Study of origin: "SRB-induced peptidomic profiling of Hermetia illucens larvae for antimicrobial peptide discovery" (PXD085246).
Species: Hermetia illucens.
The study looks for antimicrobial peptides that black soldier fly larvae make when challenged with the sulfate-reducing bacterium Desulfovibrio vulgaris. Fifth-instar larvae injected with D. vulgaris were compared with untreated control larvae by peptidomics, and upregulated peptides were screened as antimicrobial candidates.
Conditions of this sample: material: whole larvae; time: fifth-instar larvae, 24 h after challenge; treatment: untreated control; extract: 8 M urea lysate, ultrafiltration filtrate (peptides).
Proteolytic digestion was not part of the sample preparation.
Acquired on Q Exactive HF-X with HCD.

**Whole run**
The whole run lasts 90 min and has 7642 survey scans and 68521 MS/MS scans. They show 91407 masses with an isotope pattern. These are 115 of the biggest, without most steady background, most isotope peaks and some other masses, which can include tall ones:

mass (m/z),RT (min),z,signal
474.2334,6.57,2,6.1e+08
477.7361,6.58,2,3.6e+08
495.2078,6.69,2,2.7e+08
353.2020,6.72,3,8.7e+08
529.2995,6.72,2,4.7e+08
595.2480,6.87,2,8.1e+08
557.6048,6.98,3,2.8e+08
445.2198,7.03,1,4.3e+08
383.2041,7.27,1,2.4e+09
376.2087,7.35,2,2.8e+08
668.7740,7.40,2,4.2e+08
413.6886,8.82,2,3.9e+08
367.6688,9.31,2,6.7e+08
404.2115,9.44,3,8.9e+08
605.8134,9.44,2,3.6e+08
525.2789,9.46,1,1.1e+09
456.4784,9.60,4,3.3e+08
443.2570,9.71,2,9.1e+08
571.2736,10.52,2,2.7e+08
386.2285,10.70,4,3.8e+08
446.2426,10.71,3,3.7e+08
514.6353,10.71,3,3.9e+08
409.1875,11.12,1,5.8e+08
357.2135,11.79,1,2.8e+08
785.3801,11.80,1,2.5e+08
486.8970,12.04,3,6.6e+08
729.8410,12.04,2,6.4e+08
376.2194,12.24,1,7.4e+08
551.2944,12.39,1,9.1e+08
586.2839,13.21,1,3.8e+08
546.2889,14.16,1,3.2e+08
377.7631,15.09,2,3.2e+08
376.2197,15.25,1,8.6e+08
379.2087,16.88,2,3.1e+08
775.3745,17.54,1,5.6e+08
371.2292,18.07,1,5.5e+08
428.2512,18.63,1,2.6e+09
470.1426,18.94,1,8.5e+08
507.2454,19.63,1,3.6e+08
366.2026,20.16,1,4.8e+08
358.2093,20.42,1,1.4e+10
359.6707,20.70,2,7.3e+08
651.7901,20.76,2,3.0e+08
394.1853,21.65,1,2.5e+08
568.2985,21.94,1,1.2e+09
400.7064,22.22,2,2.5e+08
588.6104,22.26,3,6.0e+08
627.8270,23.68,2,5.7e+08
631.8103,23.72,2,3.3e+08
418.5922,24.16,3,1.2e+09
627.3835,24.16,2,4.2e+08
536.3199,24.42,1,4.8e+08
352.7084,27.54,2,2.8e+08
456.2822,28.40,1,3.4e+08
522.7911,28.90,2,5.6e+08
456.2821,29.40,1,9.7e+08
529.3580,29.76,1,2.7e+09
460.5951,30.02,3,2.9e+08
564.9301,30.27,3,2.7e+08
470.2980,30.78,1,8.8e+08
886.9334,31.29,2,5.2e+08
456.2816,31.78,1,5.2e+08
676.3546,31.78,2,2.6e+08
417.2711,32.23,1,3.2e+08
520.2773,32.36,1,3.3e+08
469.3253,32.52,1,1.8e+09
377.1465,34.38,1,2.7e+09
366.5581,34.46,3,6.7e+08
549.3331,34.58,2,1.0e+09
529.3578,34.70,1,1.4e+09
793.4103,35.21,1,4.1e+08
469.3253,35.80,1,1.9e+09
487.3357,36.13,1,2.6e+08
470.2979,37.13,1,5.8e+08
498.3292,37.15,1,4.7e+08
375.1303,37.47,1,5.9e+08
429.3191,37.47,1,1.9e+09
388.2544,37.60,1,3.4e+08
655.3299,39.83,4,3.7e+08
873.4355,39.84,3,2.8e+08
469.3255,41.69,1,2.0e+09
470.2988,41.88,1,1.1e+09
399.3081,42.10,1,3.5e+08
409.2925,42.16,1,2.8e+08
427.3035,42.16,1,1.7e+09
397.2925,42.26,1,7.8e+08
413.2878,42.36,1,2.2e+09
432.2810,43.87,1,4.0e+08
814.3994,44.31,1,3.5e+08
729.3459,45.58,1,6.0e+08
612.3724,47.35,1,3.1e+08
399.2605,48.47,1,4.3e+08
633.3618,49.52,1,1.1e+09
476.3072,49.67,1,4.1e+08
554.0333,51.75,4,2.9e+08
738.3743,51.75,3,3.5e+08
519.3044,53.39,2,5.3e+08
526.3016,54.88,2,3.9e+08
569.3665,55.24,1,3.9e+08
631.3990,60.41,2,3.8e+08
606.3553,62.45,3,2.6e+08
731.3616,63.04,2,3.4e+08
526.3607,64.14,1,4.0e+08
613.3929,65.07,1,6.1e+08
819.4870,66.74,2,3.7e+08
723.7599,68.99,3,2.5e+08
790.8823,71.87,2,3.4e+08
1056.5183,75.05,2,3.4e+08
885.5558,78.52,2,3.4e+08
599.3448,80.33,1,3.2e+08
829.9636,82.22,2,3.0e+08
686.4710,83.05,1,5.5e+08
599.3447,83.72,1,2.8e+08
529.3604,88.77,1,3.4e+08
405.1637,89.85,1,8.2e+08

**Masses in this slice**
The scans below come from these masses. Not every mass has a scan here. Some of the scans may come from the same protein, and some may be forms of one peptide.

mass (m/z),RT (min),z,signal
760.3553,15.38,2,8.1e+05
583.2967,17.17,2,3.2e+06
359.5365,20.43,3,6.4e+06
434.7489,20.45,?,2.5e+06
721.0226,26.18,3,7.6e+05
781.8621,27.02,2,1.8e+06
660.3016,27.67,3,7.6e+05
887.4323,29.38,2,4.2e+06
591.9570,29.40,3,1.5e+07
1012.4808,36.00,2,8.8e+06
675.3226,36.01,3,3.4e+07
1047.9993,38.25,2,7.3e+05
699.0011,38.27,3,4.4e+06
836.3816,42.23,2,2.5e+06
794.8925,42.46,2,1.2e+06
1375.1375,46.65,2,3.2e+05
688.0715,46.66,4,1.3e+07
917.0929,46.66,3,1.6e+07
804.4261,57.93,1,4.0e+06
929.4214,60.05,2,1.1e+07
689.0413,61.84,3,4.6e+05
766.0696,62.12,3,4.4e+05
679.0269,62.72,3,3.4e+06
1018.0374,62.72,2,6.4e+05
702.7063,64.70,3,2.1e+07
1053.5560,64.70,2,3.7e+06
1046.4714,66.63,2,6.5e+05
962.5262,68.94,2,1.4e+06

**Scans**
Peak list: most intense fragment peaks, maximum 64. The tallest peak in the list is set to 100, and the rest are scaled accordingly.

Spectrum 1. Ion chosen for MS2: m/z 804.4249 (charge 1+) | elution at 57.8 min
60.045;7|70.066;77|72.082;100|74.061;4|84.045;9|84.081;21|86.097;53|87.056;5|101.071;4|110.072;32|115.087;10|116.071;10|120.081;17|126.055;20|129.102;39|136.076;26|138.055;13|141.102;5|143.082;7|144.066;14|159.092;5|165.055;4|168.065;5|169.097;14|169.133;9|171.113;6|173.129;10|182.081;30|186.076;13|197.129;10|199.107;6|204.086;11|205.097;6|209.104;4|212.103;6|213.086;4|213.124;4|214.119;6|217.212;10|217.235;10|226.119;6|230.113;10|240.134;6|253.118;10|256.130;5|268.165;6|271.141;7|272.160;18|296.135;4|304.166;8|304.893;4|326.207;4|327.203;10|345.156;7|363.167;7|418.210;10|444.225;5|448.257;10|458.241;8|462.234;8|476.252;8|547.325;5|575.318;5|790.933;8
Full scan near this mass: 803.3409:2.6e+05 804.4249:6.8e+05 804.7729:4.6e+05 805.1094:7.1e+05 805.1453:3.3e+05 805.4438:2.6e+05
Identified fragments:
60.045 a1
70.066 immonium P
72.082 immonium V
86.097 immonium L/I
87.056 immonium N
116.071 y1
120.081 immonium F
212.103 y2-H2O
230.113 y2
271.141 int GVN
272.160 b3
304.166 int FGV
418.210 int FGVN
448.257 a5
458.241 b5-H2O
476.252 b5
547.325 a6
575.318 b6
Ranked matches: {"SAIFGVNP": "very likely"}

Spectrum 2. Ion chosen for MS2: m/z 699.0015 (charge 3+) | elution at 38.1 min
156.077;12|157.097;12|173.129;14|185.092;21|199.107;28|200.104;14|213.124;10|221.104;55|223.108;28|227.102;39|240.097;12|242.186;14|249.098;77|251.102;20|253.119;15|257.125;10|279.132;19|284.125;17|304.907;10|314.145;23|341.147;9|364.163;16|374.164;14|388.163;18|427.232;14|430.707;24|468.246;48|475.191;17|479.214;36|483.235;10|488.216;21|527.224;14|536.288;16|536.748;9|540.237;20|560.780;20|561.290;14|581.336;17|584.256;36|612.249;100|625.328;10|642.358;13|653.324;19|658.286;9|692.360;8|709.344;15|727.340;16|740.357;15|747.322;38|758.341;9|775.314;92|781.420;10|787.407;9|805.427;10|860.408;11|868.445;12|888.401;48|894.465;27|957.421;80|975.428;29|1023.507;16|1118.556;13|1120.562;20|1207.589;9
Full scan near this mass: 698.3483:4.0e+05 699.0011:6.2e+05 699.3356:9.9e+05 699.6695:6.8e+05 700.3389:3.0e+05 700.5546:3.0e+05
Identified fragments:
157.097 int SP-CO
185.092 int SP
199.107 int PE-CO
200.104 int AQ
221.104 a2
223.108 int SY-CO
227.102 int PE
242.186 int IK
249.098 b2
251.102 int SY
253.119 y2
257.125 int GAQ
284.125 int PEG
314.145 int GGAQ
341.147 int PEGG
364.163 int HPE
388.163 b6++
468.246 y4
475.191 b4
479.214 b8-H2O++
488.216 b8++
527.224 int PEHY
536.748 b9++
540.237 int PEGGAQ
560.780 y11++
581.336 y5
584.256 a5
612.249 b5
658.286 b12++
692.360 y6-NH3
727.340 int PEHYIS
747.322 a6
775.314 b6
860.408 a7
888.401 b7
894.465 y9
957.421 b8-H2O
975.428 b8
1023.507 y10
1120.562 y11
1207.589 y12
Ranked matches: {"[-17.0265]-QHPEHYISPEGGAQIKSYA": "near certain"}

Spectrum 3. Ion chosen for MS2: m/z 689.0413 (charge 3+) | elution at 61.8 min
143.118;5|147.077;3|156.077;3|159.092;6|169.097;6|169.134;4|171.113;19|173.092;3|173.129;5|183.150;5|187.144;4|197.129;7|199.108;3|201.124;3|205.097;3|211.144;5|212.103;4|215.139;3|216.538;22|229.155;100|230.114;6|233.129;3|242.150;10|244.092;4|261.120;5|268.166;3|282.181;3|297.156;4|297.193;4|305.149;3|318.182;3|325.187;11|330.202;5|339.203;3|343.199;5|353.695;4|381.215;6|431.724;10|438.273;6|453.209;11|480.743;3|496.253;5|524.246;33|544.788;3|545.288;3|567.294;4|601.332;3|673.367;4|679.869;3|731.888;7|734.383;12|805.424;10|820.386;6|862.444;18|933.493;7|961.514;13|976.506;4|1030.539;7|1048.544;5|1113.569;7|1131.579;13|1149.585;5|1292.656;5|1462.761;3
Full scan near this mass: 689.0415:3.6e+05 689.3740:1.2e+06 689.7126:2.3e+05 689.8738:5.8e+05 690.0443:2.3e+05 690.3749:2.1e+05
Identified fragments:
143.118 a2
147.077 y1
159.092 immonium W
171.113 b2
212.103 int GAT-H2O
230.114 int GAT
242.150 b3
244.092 y2-NH3
261.120 y2
318.182 int IFG
325.187 b4-H2O
343.199 b4
438.273 b5-H2O
731.888 y14++
805.424 y15++
820.386 y7
933.493 y8
976.506 y19++
1131.579 y10-NH3
1292.656 y12
1462.761 y14
Ranked matches: {"IGATIFGLSGSKLGSTKWNQ": "near certain"}

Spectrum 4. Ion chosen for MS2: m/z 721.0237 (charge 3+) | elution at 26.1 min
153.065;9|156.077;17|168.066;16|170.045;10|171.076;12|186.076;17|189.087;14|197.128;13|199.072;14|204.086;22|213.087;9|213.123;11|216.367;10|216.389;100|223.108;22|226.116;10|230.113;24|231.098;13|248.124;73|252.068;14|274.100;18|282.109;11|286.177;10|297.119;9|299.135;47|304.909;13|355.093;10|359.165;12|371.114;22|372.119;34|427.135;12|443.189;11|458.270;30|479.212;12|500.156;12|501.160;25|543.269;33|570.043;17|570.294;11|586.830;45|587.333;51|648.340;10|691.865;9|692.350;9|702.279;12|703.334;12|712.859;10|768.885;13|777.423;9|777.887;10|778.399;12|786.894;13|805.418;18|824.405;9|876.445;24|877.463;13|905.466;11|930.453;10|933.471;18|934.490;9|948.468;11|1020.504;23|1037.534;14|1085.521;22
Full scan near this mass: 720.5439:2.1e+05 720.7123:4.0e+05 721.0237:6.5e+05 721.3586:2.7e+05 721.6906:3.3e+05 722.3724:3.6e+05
Identified fragments:
171.076 b2-H2O
189.087 b2
230.113 y2-H2O
231.098 y2-NH3
248.124 y2
458.270 b4
479.212 y5
648.340 b12++
691.865 b13++
768.885 b15-H2O++
777.423 a7
777.887 b15++
805.418 b7
876.445 b8
930.453 y18++
933.471 b9
948.468 b19-H2O++
1020.504 b10
Ranked matches: {"TSIRPSYAGSKFSATQSGSTQ": "near certain"}

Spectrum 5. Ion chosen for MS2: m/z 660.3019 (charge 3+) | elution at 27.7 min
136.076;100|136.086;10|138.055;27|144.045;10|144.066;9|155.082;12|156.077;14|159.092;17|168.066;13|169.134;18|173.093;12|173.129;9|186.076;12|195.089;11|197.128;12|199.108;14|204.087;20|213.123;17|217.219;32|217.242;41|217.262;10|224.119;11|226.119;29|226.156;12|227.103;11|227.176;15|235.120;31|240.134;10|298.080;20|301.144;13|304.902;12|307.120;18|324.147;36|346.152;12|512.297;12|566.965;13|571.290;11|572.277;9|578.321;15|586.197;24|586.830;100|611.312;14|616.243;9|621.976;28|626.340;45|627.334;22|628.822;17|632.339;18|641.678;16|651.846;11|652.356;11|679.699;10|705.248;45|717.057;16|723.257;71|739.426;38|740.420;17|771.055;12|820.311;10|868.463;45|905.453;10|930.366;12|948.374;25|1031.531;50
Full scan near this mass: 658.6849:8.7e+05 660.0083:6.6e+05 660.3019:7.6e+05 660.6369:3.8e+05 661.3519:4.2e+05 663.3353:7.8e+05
Identified fragments:
136.076 immonium Y
235.120 b2
346.152 b3-H2O
512.297 y4
571.290 y9-H2O++
586.197 int PEEDD
626.340 y5
628.822 y10++
705.248 b6-H2O
723.257 b6
739.426 y6
820.311 b7
868.463 y7
930.366 b8-H2O
948.374 b8
1031.531 y8
Ranked matches: {"HPEEDDPQYEINSRHL": "near certain"}

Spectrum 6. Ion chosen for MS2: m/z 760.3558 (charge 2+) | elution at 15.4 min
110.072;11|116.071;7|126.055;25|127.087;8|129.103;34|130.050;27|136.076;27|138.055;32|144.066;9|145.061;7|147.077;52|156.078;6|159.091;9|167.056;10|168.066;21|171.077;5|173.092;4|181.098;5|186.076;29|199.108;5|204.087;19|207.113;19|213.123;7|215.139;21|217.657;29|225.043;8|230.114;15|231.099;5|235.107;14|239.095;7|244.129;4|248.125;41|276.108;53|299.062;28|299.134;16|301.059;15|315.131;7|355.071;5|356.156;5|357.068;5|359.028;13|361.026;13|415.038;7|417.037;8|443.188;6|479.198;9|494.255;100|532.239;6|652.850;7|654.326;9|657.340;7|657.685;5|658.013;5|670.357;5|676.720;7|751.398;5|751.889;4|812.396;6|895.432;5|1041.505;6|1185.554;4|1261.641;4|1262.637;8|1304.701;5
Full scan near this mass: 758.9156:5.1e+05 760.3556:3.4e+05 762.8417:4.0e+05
Identified fragments:
130.050 y1-NH3
136.076 immonium Y
147.077 y1
207.113 a2
230.114 y2-H2O
231.099 y2-NH3
235.107 b2
248.125 y2
654.326 b6
812.396 b8
895.432 b9-H2O
1041.505 b10
1185.554 b12
Ranked matches: {"YAGSKFSATQSGSTQ": "near certain"}

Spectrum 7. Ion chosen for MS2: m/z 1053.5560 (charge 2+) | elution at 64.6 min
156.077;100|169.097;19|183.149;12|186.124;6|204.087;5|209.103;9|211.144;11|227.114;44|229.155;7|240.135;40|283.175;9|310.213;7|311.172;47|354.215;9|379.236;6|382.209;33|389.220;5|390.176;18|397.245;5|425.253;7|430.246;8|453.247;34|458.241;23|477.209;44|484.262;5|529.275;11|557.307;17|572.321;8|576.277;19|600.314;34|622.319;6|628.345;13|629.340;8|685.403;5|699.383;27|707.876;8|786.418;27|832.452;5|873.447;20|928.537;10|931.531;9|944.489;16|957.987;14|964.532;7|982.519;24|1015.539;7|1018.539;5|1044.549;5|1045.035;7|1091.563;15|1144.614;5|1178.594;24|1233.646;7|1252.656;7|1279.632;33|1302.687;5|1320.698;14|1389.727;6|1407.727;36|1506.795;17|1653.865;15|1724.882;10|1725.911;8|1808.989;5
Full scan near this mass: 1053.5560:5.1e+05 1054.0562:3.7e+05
Identified fragments:
156.077 y1
169.097 int PA
209.103 y2-H2O
227.114 y2
310.213 int PVI
390.176 y3
397.245 int SPVI
477.209 y4
786.418 y7
873.447 y8
928.537 b9
944.489 y9
1044.549 precursor-H2O++
1045.035 precursor-NH3++
1091.563 y10
1144.614 b11-H2O
1178.594 y11
1279.632 y12
1302.687 b13-H2O
1320.698 b13
1389.727 y13-H2O
1407.727 y13
1506.795 y14
1653.865 y15
1724.882 y16
Ranked matches: {"ARGPAFVKTSFASPVISYAH": "near certain"}

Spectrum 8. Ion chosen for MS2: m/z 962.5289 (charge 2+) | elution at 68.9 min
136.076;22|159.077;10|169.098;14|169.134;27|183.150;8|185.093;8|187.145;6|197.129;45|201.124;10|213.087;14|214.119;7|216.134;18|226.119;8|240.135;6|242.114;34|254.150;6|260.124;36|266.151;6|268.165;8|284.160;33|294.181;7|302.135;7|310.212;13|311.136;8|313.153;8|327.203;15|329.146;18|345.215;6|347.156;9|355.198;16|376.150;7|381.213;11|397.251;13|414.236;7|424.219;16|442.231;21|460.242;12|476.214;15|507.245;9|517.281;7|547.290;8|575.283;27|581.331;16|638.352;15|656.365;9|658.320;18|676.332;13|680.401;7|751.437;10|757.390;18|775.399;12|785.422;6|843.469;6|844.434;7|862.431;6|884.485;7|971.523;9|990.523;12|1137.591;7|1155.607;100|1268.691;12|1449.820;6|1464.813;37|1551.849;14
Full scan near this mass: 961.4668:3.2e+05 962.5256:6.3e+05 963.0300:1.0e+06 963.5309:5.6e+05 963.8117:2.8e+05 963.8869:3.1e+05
Identified fragments:
136.076 immonium Y
159.077 b2
169.134 int PV-CO
185.093 int SP
197.129 int PV
201.124 int IS
216.134 int SK
242.114 b3-H2O
260.124 b3
266.151 int SPV-H2O
284.160 int SPV
294.181 y2
310.212 int PVI
313.153 int PSGA
355.198 b4-H2O
381.213 y3
442.231 b5-H2O
460.242 b5
476.214 int PSGAY
575.283 int PSGAYV
581.331 y5
638.352 b7-H2O
656.365 b7
680.401 y6
751.437 b8-H2O
843.469 y7
971.523 y9
1137.591 y11-H2O
1155.607 y11
1268.691 y12
1464.813 y14
1551.849 y15
Ranked matches: {"TGTISPVIPSGAYVTVSKF": "near certain"}

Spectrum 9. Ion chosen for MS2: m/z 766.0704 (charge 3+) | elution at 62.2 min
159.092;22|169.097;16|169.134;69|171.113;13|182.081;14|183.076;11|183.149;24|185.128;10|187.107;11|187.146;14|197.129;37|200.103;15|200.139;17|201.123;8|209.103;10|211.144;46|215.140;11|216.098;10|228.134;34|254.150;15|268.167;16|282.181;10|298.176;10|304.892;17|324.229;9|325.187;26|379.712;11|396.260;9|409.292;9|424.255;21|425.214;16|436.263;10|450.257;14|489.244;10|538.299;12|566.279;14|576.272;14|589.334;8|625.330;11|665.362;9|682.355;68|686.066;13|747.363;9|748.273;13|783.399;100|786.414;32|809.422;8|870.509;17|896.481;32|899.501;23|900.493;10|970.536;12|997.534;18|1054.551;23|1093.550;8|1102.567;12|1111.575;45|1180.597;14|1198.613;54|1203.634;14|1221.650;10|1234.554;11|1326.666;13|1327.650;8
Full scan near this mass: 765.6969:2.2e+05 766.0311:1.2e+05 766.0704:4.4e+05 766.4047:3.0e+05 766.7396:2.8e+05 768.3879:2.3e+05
Identified fragments:
159.092 immonium W
182.081 y1
183.149 int PL-CO
185.128 int LA
187.146 int TL-CO
197.129 int TL-H2O
200.103 int AQ
201.123 int SL
211.144 int PL
215.140 int TL
216.098 int QS
298.176 int SPL
324.229 int PLL
425.214 y3
450.257 b8++
489.244 b4
538.299 y4
576.272 b5
625.330 y5
682.355 y6
783.399 y7
786.414 b7
896.481 y8
899.501 b8
970.536 b9
997.534 y9
1054.551 y10
1111.575 y11
1180.597 y12-H2O
1198.613 y12
1326.666 y13
Ranked matches: {"SSKWSPLLAQSGGTLTGSLSRY": "near certain"}

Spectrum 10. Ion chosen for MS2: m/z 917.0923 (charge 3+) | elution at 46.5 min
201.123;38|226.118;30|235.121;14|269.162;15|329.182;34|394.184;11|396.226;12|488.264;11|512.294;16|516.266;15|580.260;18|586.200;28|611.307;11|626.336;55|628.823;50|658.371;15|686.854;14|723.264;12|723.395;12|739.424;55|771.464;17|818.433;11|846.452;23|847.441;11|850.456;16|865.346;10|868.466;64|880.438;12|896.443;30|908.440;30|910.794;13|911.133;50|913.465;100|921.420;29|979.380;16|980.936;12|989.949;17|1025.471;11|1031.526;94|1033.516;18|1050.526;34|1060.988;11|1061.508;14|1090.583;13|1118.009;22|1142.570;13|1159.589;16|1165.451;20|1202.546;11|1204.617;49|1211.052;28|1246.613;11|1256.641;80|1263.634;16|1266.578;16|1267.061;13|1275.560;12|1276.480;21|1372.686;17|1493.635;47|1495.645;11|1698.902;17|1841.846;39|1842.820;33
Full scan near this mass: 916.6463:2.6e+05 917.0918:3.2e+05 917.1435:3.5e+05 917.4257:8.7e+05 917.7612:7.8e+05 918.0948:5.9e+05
Against scan 5, this peptide measures about 770.37 Da heavier. Recurring here: scan 5's y4, y5, y6, y7, y8 and y10++. Shifted by that mass: that scan's b6 to 1493.635 (b13 here).
Identified fragments:
201.123 b2
226.118 int PQ
235.121 int HP
269.162 y2
329.182 b3
394.184 int NAAH
512.294 y4
516.266 y8++
586.200 int PEEDD
626.336 y5
628.823 y10++
739.424 y6
850.456 y7-H2O
868.466 y7
908.440 b8
921.420 y15++
980.936 y16-H2O++
989.949 y16++
1025.471 y17++
1031.526 y8
1060.988 y18++
1118.009 y19++
1142.570 y9-NH3
1159.589 y9
1202.546 y20-NH3++
1211.052 y20++
1256.641 y10
1266.578 y21-NH3++
1493.635 b13
1841.846 y15
Ranked matches: {"SLQWNAAHPEEDDPQYEINSRHL": "near certain"}

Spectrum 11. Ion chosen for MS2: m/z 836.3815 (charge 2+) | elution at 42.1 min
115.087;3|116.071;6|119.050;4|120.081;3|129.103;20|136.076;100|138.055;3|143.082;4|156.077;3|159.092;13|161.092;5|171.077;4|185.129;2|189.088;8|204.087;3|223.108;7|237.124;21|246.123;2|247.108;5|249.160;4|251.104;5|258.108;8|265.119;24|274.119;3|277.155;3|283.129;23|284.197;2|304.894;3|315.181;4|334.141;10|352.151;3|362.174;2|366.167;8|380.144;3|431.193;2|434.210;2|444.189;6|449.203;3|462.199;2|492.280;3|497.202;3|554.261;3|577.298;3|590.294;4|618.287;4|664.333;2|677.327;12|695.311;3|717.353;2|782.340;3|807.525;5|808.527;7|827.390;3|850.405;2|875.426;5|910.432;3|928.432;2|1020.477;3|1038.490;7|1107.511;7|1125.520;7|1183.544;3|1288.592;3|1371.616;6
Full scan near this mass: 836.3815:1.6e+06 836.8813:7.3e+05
Identified fragments:
136.076 immonium Y
159.092 immonium W
161.092 a2
171.077 b2-H2O
189.088 b2
223.108 int YS-CO
246.123 int SW-CO
251.104 int YS
258.108 b3-H2O
265.119 y2-H2O
274.119 int SW
283.129 y2
315.181 int WK
334.141 int TYS-H2O
352.151 int TYS
362.174 int PTY
366.167 y3-H2O
444.189 b4-H2O
449.203 int SPTY
462.199 b4
554.261 b10-H2O++
590.294 b5
677.327 b6
875.426 b8
1020.477 b9-H2O
1038.490 b9
1107.511 b10-H2O
1125.520 b10
1288.592 b11
1371.616 b12-H2O
Ranked matches: {"STSWKSPTYSYTYT": "near certain"}

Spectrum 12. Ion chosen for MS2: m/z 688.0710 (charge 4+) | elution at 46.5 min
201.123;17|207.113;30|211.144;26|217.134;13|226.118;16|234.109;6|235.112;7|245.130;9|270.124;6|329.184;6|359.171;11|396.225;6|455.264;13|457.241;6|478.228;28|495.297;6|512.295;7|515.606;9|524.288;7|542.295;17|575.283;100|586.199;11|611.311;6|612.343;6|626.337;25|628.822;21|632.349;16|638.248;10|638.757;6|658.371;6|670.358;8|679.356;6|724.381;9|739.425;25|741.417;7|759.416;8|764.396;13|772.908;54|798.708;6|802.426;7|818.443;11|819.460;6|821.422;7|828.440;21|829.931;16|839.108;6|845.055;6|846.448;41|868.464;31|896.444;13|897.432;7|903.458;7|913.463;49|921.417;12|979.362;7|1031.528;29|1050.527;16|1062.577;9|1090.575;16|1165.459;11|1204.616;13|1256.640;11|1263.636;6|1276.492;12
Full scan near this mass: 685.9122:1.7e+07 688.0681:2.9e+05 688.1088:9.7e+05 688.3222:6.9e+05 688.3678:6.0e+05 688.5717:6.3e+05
The same neutral mass as scan 10, at another charge and at about the same time. The peaks in common include that scan's y4, y5, y6, y7, y8, y10, y10++ and y15++.
Identified fragments:
201.123 b2
329.184 b3
512.295 y4
626.337 y5
628.822 y10++
739.425 y6
868.464 y7
921.417 y15++
1031.528 y8
1256.640 y10
Ranked matches: {"SLQWNAAHPEEDDPQYEINSRHL": "very likely"}

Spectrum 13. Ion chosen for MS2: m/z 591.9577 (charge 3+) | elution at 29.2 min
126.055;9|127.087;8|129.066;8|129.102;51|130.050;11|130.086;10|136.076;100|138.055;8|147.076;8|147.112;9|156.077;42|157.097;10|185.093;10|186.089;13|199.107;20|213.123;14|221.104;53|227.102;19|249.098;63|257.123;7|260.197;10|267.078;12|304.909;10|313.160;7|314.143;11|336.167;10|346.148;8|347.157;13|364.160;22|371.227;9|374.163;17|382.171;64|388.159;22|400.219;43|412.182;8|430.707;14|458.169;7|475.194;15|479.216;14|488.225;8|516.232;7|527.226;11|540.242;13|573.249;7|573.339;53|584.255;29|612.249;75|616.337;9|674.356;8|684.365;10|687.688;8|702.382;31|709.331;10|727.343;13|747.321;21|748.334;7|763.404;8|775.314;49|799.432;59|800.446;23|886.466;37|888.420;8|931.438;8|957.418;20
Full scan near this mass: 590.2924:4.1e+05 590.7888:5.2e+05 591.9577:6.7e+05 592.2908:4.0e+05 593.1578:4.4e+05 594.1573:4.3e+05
Against scan 2, the neutral mass is about 321.13 Da lighter. Recurring here: that scan's b2, b4, b5, b6, b6++ and b8++. Shifted by that mass: that scan's y4 to 147.112 (y1 here), y5 to 260.197 (y2 here), y9 to 573.339 (y6 here), y10 to 702.382 (y7 here), y11 to 799.432 (y8 here).
Identified fragments:
129.066 int GA
129.102 y1-H2O
130.086 y1-NH3
136.076 immonium Y
147.112 y1
157.097 int SP-CO
185.093 int SP
186.089 int GGA
199.107 int PE-CO
221.104 a2
227.102 int PE
249.098 b2
257.123 int GAQ
260.197 y2
314.143 int GGAQ
346.148 b3
364.160 int HPE
371.227 y3-NH3
388.159 b6++
400.219 y8++
412.182 int PEGGA
458.169 b4-NH3
475.194 b4
479.216 b8-H2O++
488.225 b8++
527.226 int PEHY
540.242 int PEGGAQ
573.339 y6
584.255 a5
612.249 b5
684.365 y7-H2O
702.382 y7
727.343 int PEHYIS
747.321 a6
775.314 b6
799.432 y8
886.466 y9
957.418 b8-H2O
Ranked matches: {"[-17.0265]-QHPEHYISPEGGAQIK": "near certain"}

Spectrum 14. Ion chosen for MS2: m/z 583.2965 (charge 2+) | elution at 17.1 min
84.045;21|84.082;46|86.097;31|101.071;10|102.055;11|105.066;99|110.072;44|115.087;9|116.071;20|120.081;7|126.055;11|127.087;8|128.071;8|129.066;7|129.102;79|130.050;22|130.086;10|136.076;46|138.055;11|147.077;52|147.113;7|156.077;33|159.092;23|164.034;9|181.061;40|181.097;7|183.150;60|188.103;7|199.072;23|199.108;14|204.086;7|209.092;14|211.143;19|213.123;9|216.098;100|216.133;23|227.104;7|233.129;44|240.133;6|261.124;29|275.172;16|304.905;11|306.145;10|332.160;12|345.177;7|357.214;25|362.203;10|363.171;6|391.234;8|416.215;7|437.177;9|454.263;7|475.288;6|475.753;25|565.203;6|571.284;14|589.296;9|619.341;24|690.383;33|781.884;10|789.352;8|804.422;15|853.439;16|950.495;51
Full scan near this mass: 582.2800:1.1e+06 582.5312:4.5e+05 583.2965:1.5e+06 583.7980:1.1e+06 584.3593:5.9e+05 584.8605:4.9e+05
Identified fragments:
84.045 immonium Q-NH3
84.082 immonium K-NH3
86.097 immonium L/I
101.071 immonium Q
129.066 y1-H2O
130.050 y1-NH3
136.076 immonium Y
147.077 y1
188.103 a2
199.072 b2-NH3
216.098 b2
275.172 y2
332.160 int PYA
345.177 y3-NH3
362.203 y3
475.288 y4
475.753 y9++
589.296 int PYAGSL
619.341 y6
690.383 y7
853.439 y8
950.495 y9
Ranked matches: {"SQPYAGSLSKQ": "near certain"}

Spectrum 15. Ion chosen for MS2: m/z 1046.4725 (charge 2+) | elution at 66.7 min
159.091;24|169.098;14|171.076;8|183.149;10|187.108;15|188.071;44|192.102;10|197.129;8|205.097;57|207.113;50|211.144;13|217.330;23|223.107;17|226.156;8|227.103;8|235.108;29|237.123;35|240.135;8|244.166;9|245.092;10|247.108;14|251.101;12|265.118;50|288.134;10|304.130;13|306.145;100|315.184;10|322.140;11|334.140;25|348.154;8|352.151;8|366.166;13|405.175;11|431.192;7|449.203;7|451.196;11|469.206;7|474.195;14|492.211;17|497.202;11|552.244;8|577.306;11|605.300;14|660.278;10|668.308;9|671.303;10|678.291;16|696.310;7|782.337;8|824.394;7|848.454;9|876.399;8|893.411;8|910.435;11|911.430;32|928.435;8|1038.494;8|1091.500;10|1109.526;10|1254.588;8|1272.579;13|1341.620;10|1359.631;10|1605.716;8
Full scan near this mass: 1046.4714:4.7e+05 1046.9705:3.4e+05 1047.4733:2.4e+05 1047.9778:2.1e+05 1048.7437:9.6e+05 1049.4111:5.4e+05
Identified fragments:
159.091 immonium W
205.097 y1
207.113 a2
223.107 int YS-CO
235.108 b2
237.123 int TY-CO
247.108 int TY-H2O
251.101 int YS
265.118 int TY
288.134 y2-H2O
304.130 b3-H2O
306.145 y2
315.184 int WK
322.140 b3
334.140 int TYS-H2O
348.154 int TYT-H2O
352.151 int TYS
366.166 int TYT
405.175 b4-H2O
449.203 int SPTY
451.196 y3-H2O
469.206 y3
492.211 b5-H2O
552.244 y4-H2O
671.303 b12-H2O++
678.291 b6-H2O
824.394 b7
893.411 b8-H2O
911.430 b8
1109.526 b10
1254.588 b11-H2O
1341.620 b12-H2O
1359.631 b12
1605.716 b14-H2O
Ranked matches: {"SFSTSWKSPTYSYTYTW": "near certain"}

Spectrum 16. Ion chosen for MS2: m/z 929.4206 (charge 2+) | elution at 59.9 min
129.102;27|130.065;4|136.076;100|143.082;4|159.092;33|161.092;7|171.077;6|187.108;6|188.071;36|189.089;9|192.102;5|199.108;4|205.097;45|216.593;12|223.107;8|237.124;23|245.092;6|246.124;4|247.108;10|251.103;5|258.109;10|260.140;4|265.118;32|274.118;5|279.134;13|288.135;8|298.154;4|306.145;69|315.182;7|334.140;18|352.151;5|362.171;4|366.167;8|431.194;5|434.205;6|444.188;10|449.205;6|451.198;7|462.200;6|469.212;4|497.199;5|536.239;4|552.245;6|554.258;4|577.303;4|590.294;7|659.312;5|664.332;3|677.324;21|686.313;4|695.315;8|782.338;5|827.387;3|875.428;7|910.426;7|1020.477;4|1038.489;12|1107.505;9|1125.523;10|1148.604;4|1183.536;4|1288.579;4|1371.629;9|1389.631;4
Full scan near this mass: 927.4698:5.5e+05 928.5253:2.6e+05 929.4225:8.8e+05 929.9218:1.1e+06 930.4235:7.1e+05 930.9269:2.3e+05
Against scan 11, the neutral mass is about 186.08 Da heavier. The peaks in common include scan 11's b2, b4, b5, b6, b8, b9, b10 and b11. Shifted by that mass: that scan's y2 to 469.212 (y3 here).
Identified fragments:
136.076 immonium Y
159.092 immonium W
161.092 a2
171.077 b2-H2O
189.089 b2
199.108 int PT
205.097 y1
223.107 int YS-CO
237.124 int TY-CO
246.124 int SW-CO
247.108 int TY-H2O
251.103 int YS
258.109 b3-H2O
265.118 int TY
274.118 int SW
288.135 y2-H2O
306.145 y2
315.182 int WK
334.140 int TYS-H2O
352.151 int TYS
362.171 int PTY
366.167 int TYT
434.205 a4
444.188 b4-H2O
449.205 int SPTY
451.198 y3-H2O
462.200 b4
469.212 y3
552.245 y4-H2O
554.258 b10-H2O++
590.294 b5
659.312 b6-H2O
677.324 b6
686.313 b12-H2O++
695.315 b12++
827.387 b14++
875.428 b8
1020.477 b9-H2O
1038.489 b9
1107.505 b10-H2O
1125.523 b10
1288.579 b11
1371.629 b12-H2O
1389.631 b12
Ranked matches: {"STSWKSPTYSYTYTW": "near certain"}

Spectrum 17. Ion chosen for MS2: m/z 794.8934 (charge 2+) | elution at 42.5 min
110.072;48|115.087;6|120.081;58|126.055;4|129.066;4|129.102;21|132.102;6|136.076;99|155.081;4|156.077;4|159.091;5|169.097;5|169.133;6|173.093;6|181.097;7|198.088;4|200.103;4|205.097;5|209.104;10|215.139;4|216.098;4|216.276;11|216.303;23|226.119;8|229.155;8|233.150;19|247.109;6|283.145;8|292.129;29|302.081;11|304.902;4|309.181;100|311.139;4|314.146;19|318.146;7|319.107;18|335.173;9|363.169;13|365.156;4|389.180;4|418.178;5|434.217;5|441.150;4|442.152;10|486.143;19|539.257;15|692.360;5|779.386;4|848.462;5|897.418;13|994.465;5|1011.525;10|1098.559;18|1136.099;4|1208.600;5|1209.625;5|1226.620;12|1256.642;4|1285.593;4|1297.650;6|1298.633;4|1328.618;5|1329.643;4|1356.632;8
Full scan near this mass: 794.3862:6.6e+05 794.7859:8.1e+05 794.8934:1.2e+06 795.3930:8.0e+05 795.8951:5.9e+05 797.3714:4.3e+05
Identified fragments:
129.066 b2
132.102 y1
136.076 immonium Y
215.139 y2-H2O
233.150 y2
292.129 b3
318.146 int PGY
335.173 a4
363.169 b4
389.180 int PGYA
692.360 y7
848.462 y8
897.418 b8
994.465 b9
1011.525 y9
1098.559 y10
1208.600 y11-H2O
1226.620 y11
1285.593 b12
1297.650 y12
1356.632 b13
Ranked matches: {"AGYAQSYRPGYAATL": "near certain"}

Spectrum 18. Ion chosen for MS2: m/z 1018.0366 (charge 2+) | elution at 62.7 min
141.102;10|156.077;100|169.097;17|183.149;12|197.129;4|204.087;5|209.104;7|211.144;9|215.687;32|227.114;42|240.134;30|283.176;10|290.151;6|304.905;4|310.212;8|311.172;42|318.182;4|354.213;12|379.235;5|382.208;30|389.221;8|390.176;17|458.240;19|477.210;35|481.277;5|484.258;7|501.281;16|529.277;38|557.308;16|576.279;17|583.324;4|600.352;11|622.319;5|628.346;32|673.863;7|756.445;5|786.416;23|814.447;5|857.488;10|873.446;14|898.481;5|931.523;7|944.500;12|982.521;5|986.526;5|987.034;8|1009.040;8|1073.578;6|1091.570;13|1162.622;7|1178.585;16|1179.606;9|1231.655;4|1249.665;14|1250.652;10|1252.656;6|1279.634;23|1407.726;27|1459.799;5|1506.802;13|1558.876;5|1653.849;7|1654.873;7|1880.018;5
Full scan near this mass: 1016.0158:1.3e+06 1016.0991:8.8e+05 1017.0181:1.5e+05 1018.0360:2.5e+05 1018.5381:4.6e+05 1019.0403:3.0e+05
Relative to scan 7, this peptide measures about 71.04 Da lighter. Recurring here: scan 7's y8, y9, y10, y11, y12, y13, y14 and y15. Moved by the same mass: scan 7's b9 to 857.488 (b8 here), b13 to 1249.665 (b12 here).
Identified fragments:
141.102 int PA-CO
156.077 y1
169.097 int PA
197.129 int PV
209.104 y2-H2O
227.114 y2
310.212 int PVI
318.182 int AFV
390.176 y3
477.210 y4
628.346 b6
673.863 b13++
756.445 b7
786.416 y7
814.447 b16-H2O++
857.488 b8
873.446 y8
944.500 y9
1009.040 precursor-H2O++
1073.578 b10-H2O
1091.570 y10
1162.622 b11
1178.585 y11
1231.655 b12-H2O
1249.665 b12
1279.634 y12
1407.726 y13
1506.802 y14
1558.876 b15
1653.849 y15
1880.018 b18
Ranked matches: {"RGPAFVKTSFASPVISYAH": "very likely"}

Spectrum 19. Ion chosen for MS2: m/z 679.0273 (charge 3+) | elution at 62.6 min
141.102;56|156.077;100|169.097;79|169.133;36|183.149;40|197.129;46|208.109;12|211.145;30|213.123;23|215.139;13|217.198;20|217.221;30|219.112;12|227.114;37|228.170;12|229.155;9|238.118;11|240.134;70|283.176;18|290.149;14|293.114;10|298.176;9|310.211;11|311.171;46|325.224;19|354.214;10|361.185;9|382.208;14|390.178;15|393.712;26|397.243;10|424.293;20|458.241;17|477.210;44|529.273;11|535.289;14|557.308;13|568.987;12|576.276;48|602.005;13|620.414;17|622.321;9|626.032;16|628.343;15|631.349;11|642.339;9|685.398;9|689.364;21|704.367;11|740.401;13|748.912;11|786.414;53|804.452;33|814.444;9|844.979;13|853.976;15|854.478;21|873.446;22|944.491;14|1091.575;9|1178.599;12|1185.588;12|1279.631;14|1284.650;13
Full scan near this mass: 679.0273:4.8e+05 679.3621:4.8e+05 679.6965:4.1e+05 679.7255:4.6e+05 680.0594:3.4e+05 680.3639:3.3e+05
The same neutral mass as scan 18, in a different charge state and at about the same time. The peaks in common include scan 18's y1, y2, y3, y4, y7, y8, y9 and y12.
Identified fragments:
156.077 y1
227.114 y2
310.211 int PVI
390.178 y3
393.712 y7++
397.243 int SPVI
477.210 y4
631.349 int PVISYA
689.364 y6
704.367 y13++
786.414 y7
873.446 y8
944.491 y9
1279.631 y12
Ranked matches: {"RGPAFVKTSFASPVISYAH": "very likely"}

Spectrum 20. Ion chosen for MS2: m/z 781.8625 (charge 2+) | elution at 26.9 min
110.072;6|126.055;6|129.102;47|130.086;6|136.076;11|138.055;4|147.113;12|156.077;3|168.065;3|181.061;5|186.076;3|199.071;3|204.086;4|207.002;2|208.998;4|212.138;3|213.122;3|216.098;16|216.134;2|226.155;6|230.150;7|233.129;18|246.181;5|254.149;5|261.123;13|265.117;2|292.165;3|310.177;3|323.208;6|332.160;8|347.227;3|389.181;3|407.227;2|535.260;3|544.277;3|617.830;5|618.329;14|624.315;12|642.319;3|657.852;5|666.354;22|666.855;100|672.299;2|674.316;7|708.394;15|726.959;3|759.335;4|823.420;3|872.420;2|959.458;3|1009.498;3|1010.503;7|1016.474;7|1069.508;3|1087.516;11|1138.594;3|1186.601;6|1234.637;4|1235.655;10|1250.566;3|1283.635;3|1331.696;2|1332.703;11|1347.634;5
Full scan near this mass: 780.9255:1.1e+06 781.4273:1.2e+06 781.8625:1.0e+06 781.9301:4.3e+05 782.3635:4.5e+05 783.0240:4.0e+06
Against scan 14, this peptide measures about 397.13 Da heavier. Shared peaks include scan 14's b2. Shifted by that mass: that scan's y2 to 672.299 (y5 here), y3 to 759.335 (y6 here), y4 to 872.420 (y7 here), y6 to 1016.474 (y9 here), y7 to 1087.516 (y10 here).
Identified fragments:
136.076 immonium Y
199.071 b2-NH3
216.098 b2
265.117 y2-CH4SO
535.260 y10-H2O++
642.319 y12-CH4SO++
672.299 y5
674.316 y12++
759.335 y6
872.420 y7
959.458 y8
1016.474 y9
1069.508 y10-H2O
1087.516 y10
1250.566 y11
1283.635 y12-CH4SO
1347.634 y12
Ranked matches: {"SQPYAGSLSKQSM[+15.9949]Y": "near certain"}

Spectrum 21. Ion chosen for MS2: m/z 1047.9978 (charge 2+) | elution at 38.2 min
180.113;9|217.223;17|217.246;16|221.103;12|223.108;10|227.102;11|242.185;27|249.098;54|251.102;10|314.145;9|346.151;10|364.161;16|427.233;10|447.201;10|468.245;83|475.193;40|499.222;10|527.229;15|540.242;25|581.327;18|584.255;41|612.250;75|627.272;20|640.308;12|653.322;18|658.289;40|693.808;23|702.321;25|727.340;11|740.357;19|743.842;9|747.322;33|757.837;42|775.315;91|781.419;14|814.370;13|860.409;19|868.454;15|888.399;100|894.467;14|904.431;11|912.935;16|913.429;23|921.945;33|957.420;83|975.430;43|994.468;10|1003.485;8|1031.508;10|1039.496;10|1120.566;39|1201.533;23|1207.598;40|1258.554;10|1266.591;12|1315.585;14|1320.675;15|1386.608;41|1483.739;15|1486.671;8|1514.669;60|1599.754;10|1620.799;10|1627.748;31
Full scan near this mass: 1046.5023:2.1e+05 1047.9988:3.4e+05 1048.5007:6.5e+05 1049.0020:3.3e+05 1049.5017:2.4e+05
The same neutral mass as scan 2, in a different charge state and at about the same time. Recurring here: that scan's b7, b8, b12++, y4, y5, y9, y11 and y12.
Identified fragments:
221.103 a2
223.108 int SY-CO
227.102 int PE
242.185 int IK
249.098 b2
251.102 int SY
314.145 int GGAQ
346.151 b3
364.161 int HPE
447.201 a4
468.245 y4
475.193 b4
540.242 int PEGGAQ
581.327 y5
584.255 a5
612.250 b5
640.308 int PEHYI
658.289 b12++
693.808 b13++
727.340 int PEHYIS
747.322 a6
757.837 b14++
775.315 b6
814.370 b15++
860.409 a7
888.399 b7
894.467 y9
912.935 b17-H2O++
913.429 b17-NH3++
921.945 b17++
957.420 b8-H2O
975.430 b8
994.468 b18-H2O++
1003.485 b18++
1039.496 precursor-NH3++
1120.566 y11
1201.533 b10
1207.598 y12
1258.554 b11
1315.585 b12
1320.675 y13
1386.608 b13
1483.739 y14
1486.671 a14
1514.669 b14
1599.754 a15
1620.799 y15
1627.748 b15
Ranked matches: {"[-17.0265]-QHPEHYISPEGGAQIKSYA": "near certain"}

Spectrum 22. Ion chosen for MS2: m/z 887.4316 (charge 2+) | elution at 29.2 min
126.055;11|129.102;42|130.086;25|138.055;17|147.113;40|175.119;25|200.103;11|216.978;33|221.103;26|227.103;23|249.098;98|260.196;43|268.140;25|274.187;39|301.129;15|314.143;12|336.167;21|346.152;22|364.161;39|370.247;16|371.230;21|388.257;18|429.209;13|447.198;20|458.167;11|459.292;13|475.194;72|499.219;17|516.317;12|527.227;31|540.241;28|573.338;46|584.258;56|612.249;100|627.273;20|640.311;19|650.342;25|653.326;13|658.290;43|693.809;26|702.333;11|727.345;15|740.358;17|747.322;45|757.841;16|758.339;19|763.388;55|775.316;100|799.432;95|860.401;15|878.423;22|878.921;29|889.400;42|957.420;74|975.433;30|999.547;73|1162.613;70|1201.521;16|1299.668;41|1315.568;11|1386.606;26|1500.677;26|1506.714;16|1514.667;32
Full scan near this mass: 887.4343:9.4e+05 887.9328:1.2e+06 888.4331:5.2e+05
The same neutral mass as scan 13, in a different charge state and at about the same time. Shared peaks include that scan's b3, b4, b5, b6, y1, y2, y6 and y8.
Identified fragments:
129.102 y1-H2O
130.086 y1-NH3
147.113 y1
200.103 int AQ
221.103 a2
227.103 int PE
249.098 b2
260.196 y2
301.129 int HY
346.152 b3
364.161 int HPE
370.247 y3-H2O
371.230 y3-NH3
388.257 y3
447.198 a4
458.167 b4-NH3
459.292 y4
475.194 b4
516.317 y5
527.227 int PEHY
540.241 int PEGGAQ
573.338 y6
584.258 a5
612.249 b5
640.311 int PEHYI
650.342 y12++
658.290 b12++
693.809 b13++
727.345 int PEHYIS
747.322 a6
757.841 b14++
758.339 b14++ iso1
763.388 y14++
775.316 b6
799.432 y8
878.423 precursor-H2O++
878.921 precursor-NH3++
957.420 b8-H2O
975.433 b8
999.547 y10
1162.613 y11
1201.521 b10
1299.668 y12
1315.568 b12
1386.606 b13
1514.667 b14
Ranked matches: {"[-17.0265]-QHPEHYISPEGGAQIK": "near certain"}

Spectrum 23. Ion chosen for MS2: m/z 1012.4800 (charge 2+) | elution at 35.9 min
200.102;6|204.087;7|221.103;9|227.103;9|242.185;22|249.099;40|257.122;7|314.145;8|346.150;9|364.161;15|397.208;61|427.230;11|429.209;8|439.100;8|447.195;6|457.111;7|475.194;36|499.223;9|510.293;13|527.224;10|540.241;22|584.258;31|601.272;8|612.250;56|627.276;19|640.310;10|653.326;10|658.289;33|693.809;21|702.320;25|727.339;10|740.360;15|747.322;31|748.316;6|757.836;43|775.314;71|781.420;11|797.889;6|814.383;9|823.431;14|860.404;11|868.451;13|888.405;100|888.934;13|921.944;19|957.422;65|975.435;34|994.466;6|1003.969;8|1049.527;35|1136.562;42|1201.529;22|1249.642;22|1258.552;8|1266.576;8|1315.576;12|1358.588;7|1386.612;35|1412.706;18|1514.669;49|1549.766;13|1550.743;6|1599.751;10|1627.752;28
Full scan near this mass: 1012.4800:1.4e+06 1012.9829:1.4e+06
Against scan 21, this peptide measures about 71.04 Da lighter. The peaks in common include that scan's b12++, b13, b13++, b14, b14++, b15, b15++ and b17++. Shifted by that mass: scan 21's y4 to 397.208 (y3 here), y5 to 510.293 (y4 here), y9 to 823.431 (y8 here), y11 to 1049.527 (y10 here), y12 to 1136.562 (y11 here).
Identified fragments:
200.102 int AQ
221.103 a2
227.103 int PE
242.185 int IK
249.099 b2
257.122 int GAQ
314.145 int GGAQ
346.150 b3
364.161 int HPE
397.208 y3
475.194 b4
510.293 y4
527.224 int PEHY
540.241 int PEGGAQ
584.258 a5
601.272 b10++
612.250 b5
640.310 int PEHYI
658.289 b12++
693.809 b13++
727.339 int PEHYIS
747.322 a6
757.836 b14++
775.314 b6
814.383 b15++
823.431 y8
860.404 a7
888.405 b7
921.944 b17++
957.422 b8-H2O
975.435 b8
1003.969 precursor-NH3++
1049.527 y10
1136.562 y11
1201.529 b10
1249.642 y12
1258.552 b11
1315.576 b12
1386.612 b13
1412.706 y13
1514.669 b14
1549.766 y14
1599.751 a15
1627.752 b15
Ranked matches: {"[-17.0265]-QHPEHYISPEGGAQIKSY": "near certain"}

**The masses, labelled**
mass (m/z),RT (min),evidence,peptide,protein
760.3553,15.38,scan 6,YAGSKFSATQSGSTQ,Fibroin heavy chain-like (A0A7R8V2A5)
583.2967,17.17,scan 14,SQPYAGSLSKQ,Fibroin heavy chain-like (A0A7R8V2A5)
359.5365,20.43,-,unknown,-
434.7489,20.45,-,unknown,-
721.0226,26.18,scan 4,TSIRPSYAGSKFSATQSGSTQ,Fibroin heavy chain-like (A0A7R8V2A5)
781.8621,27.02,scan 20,SQPYAGSLSKQSM[+15.9949]Y,Fibroin heavy chain-like (A0A7R8V2A5)
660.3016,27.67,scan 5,HPEEDDPQYEINSRHL,Pupal cuticle protein Edg-78E (A0A7R8YZN9)
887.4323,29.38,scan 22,[-17.0265]-QHPEHYISPEGGAQIK,Pupal cuticle protein Edg-78E (A0A7R8YZN9)
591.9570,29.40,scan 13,[-17.0265]-QHPEHYISPEGGAQIK,Pupal cuticle protein Edg-78E (A0A7R8YZN9)
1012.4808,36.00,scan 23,[-17.0265]-QHPEHYISPEGGAQIKSY,Pupal cuticle protein Edg-78E (A0A7R8YZN9)
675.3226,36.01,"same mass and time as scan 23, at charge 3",[-17.0265]-QHPEHYISPEGGAQIKSY,Pupal cuticle protein Edg-78E (A0A7R8YZN9)
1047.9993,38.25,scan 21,[-17.0265]-QHPEHYISPEGGAQIKSYA,Pupal cuticle protein Edg-78E (A0A7R8YZN9)
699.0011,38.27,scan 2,[-17.0265]-QHPEHYISPEGGAQIKSYA,Pupal cuticle protein Edg-78E (A0A7R8YZN9)
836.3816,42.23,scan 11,STSWKSPTYSYTYT,Fibroin heavy chain-like (A0A7R8V2A5)
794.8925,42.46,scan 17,AGYAQSYRPGYAATL,Fibroin heavy chain-like (A0A7R8V2A5)
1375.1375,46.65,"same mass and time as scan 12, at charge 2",SLQWNAAHPEEDDPQYEINSRHL,Pupal cuticle protein Edg-78E (A0A7R8YZN9)
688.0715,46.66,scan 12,SLQWNAAHPEEDDPQYEINSRHL,Pupal cuticle protein Edg-78E (A0A7R8YZN9)
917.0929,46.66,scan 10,SLQWNAAHPEEDDPQYEINSRHL,Pupal cuticle protein Edg-78E (A0A7R8YZN9)
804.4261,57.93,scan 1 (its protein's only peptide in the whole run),SAIFGVNP,Flightin (A0A7R8UHG2) (rests on one peptide)
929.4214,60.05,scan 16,STSWKSPTYSYTYTW,Fibroin heavy chain-like (A0A7R8V2A5)
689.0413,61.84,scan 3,IGATIFGLSGSKLGSTKWNQ,Fibroin heavy chain-like (A0A7R8V2A5)
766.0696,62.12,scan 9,SSKWSPLLAQSGGTLTGSLSRY,Fibroin heavy chain-like (A0A7R8V2A5)
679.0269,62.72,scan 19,RGPAFVKTSFASPVISYAH,Larval cuticle protein A2B (A0A7R8UP95)
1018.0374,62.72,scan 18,RGPAFVKTSFASPVISYAH,Larval cuticle protein A2B (A0A7R8UP95)
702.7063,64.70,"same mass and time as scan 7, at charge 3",ARGPAFVKTSFASPVISYAH,Larval cuticle protein A2B (A0A7R8UP95)
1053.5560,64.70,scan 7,ARGPAFVKTSFASPVISYAH,Larval cuticle protein A2B (A0A7R8UP95)
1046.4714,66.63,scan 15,SFSTSWKSPTYSYTYTW,Fibroin heavy chain-like (A0A7R8V2A5)
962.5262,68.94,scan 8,TGTISPVIPSGAYVTVSKF,Fibroin heavy chain-like (A0A7R8V2A5)

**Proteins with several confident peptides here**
- Scans 2, 5, 10, 12, 13, 21, 22 and 23: 5 peptides of Pupal cuticle protein Edg-78E (HERILL_LOCUS13163, A0A7R8YZN9). These scans cover residues 19-37 and 113-135 of its 135 residues.
- Scans 3, 4, 6, 8, 9, 11, 14, 15, 16, 17 and 20: 11 peptides of Fibroin heavy chain-like (HERILL_LOCUS12828, A0A7R8V2A5). These scans cover residues 574-609, 1014-1035, 1084-1102, 1329-1348, 1353-1366 and 1546-1562 of its 1562 residues.
- Scans 7, 18 and 19: 2 peptides of Larval cuticle protein A2B (HERILL_LOCUS7071, A0A7R8UP95). These scans cover residues 132-151 of its 151 residues.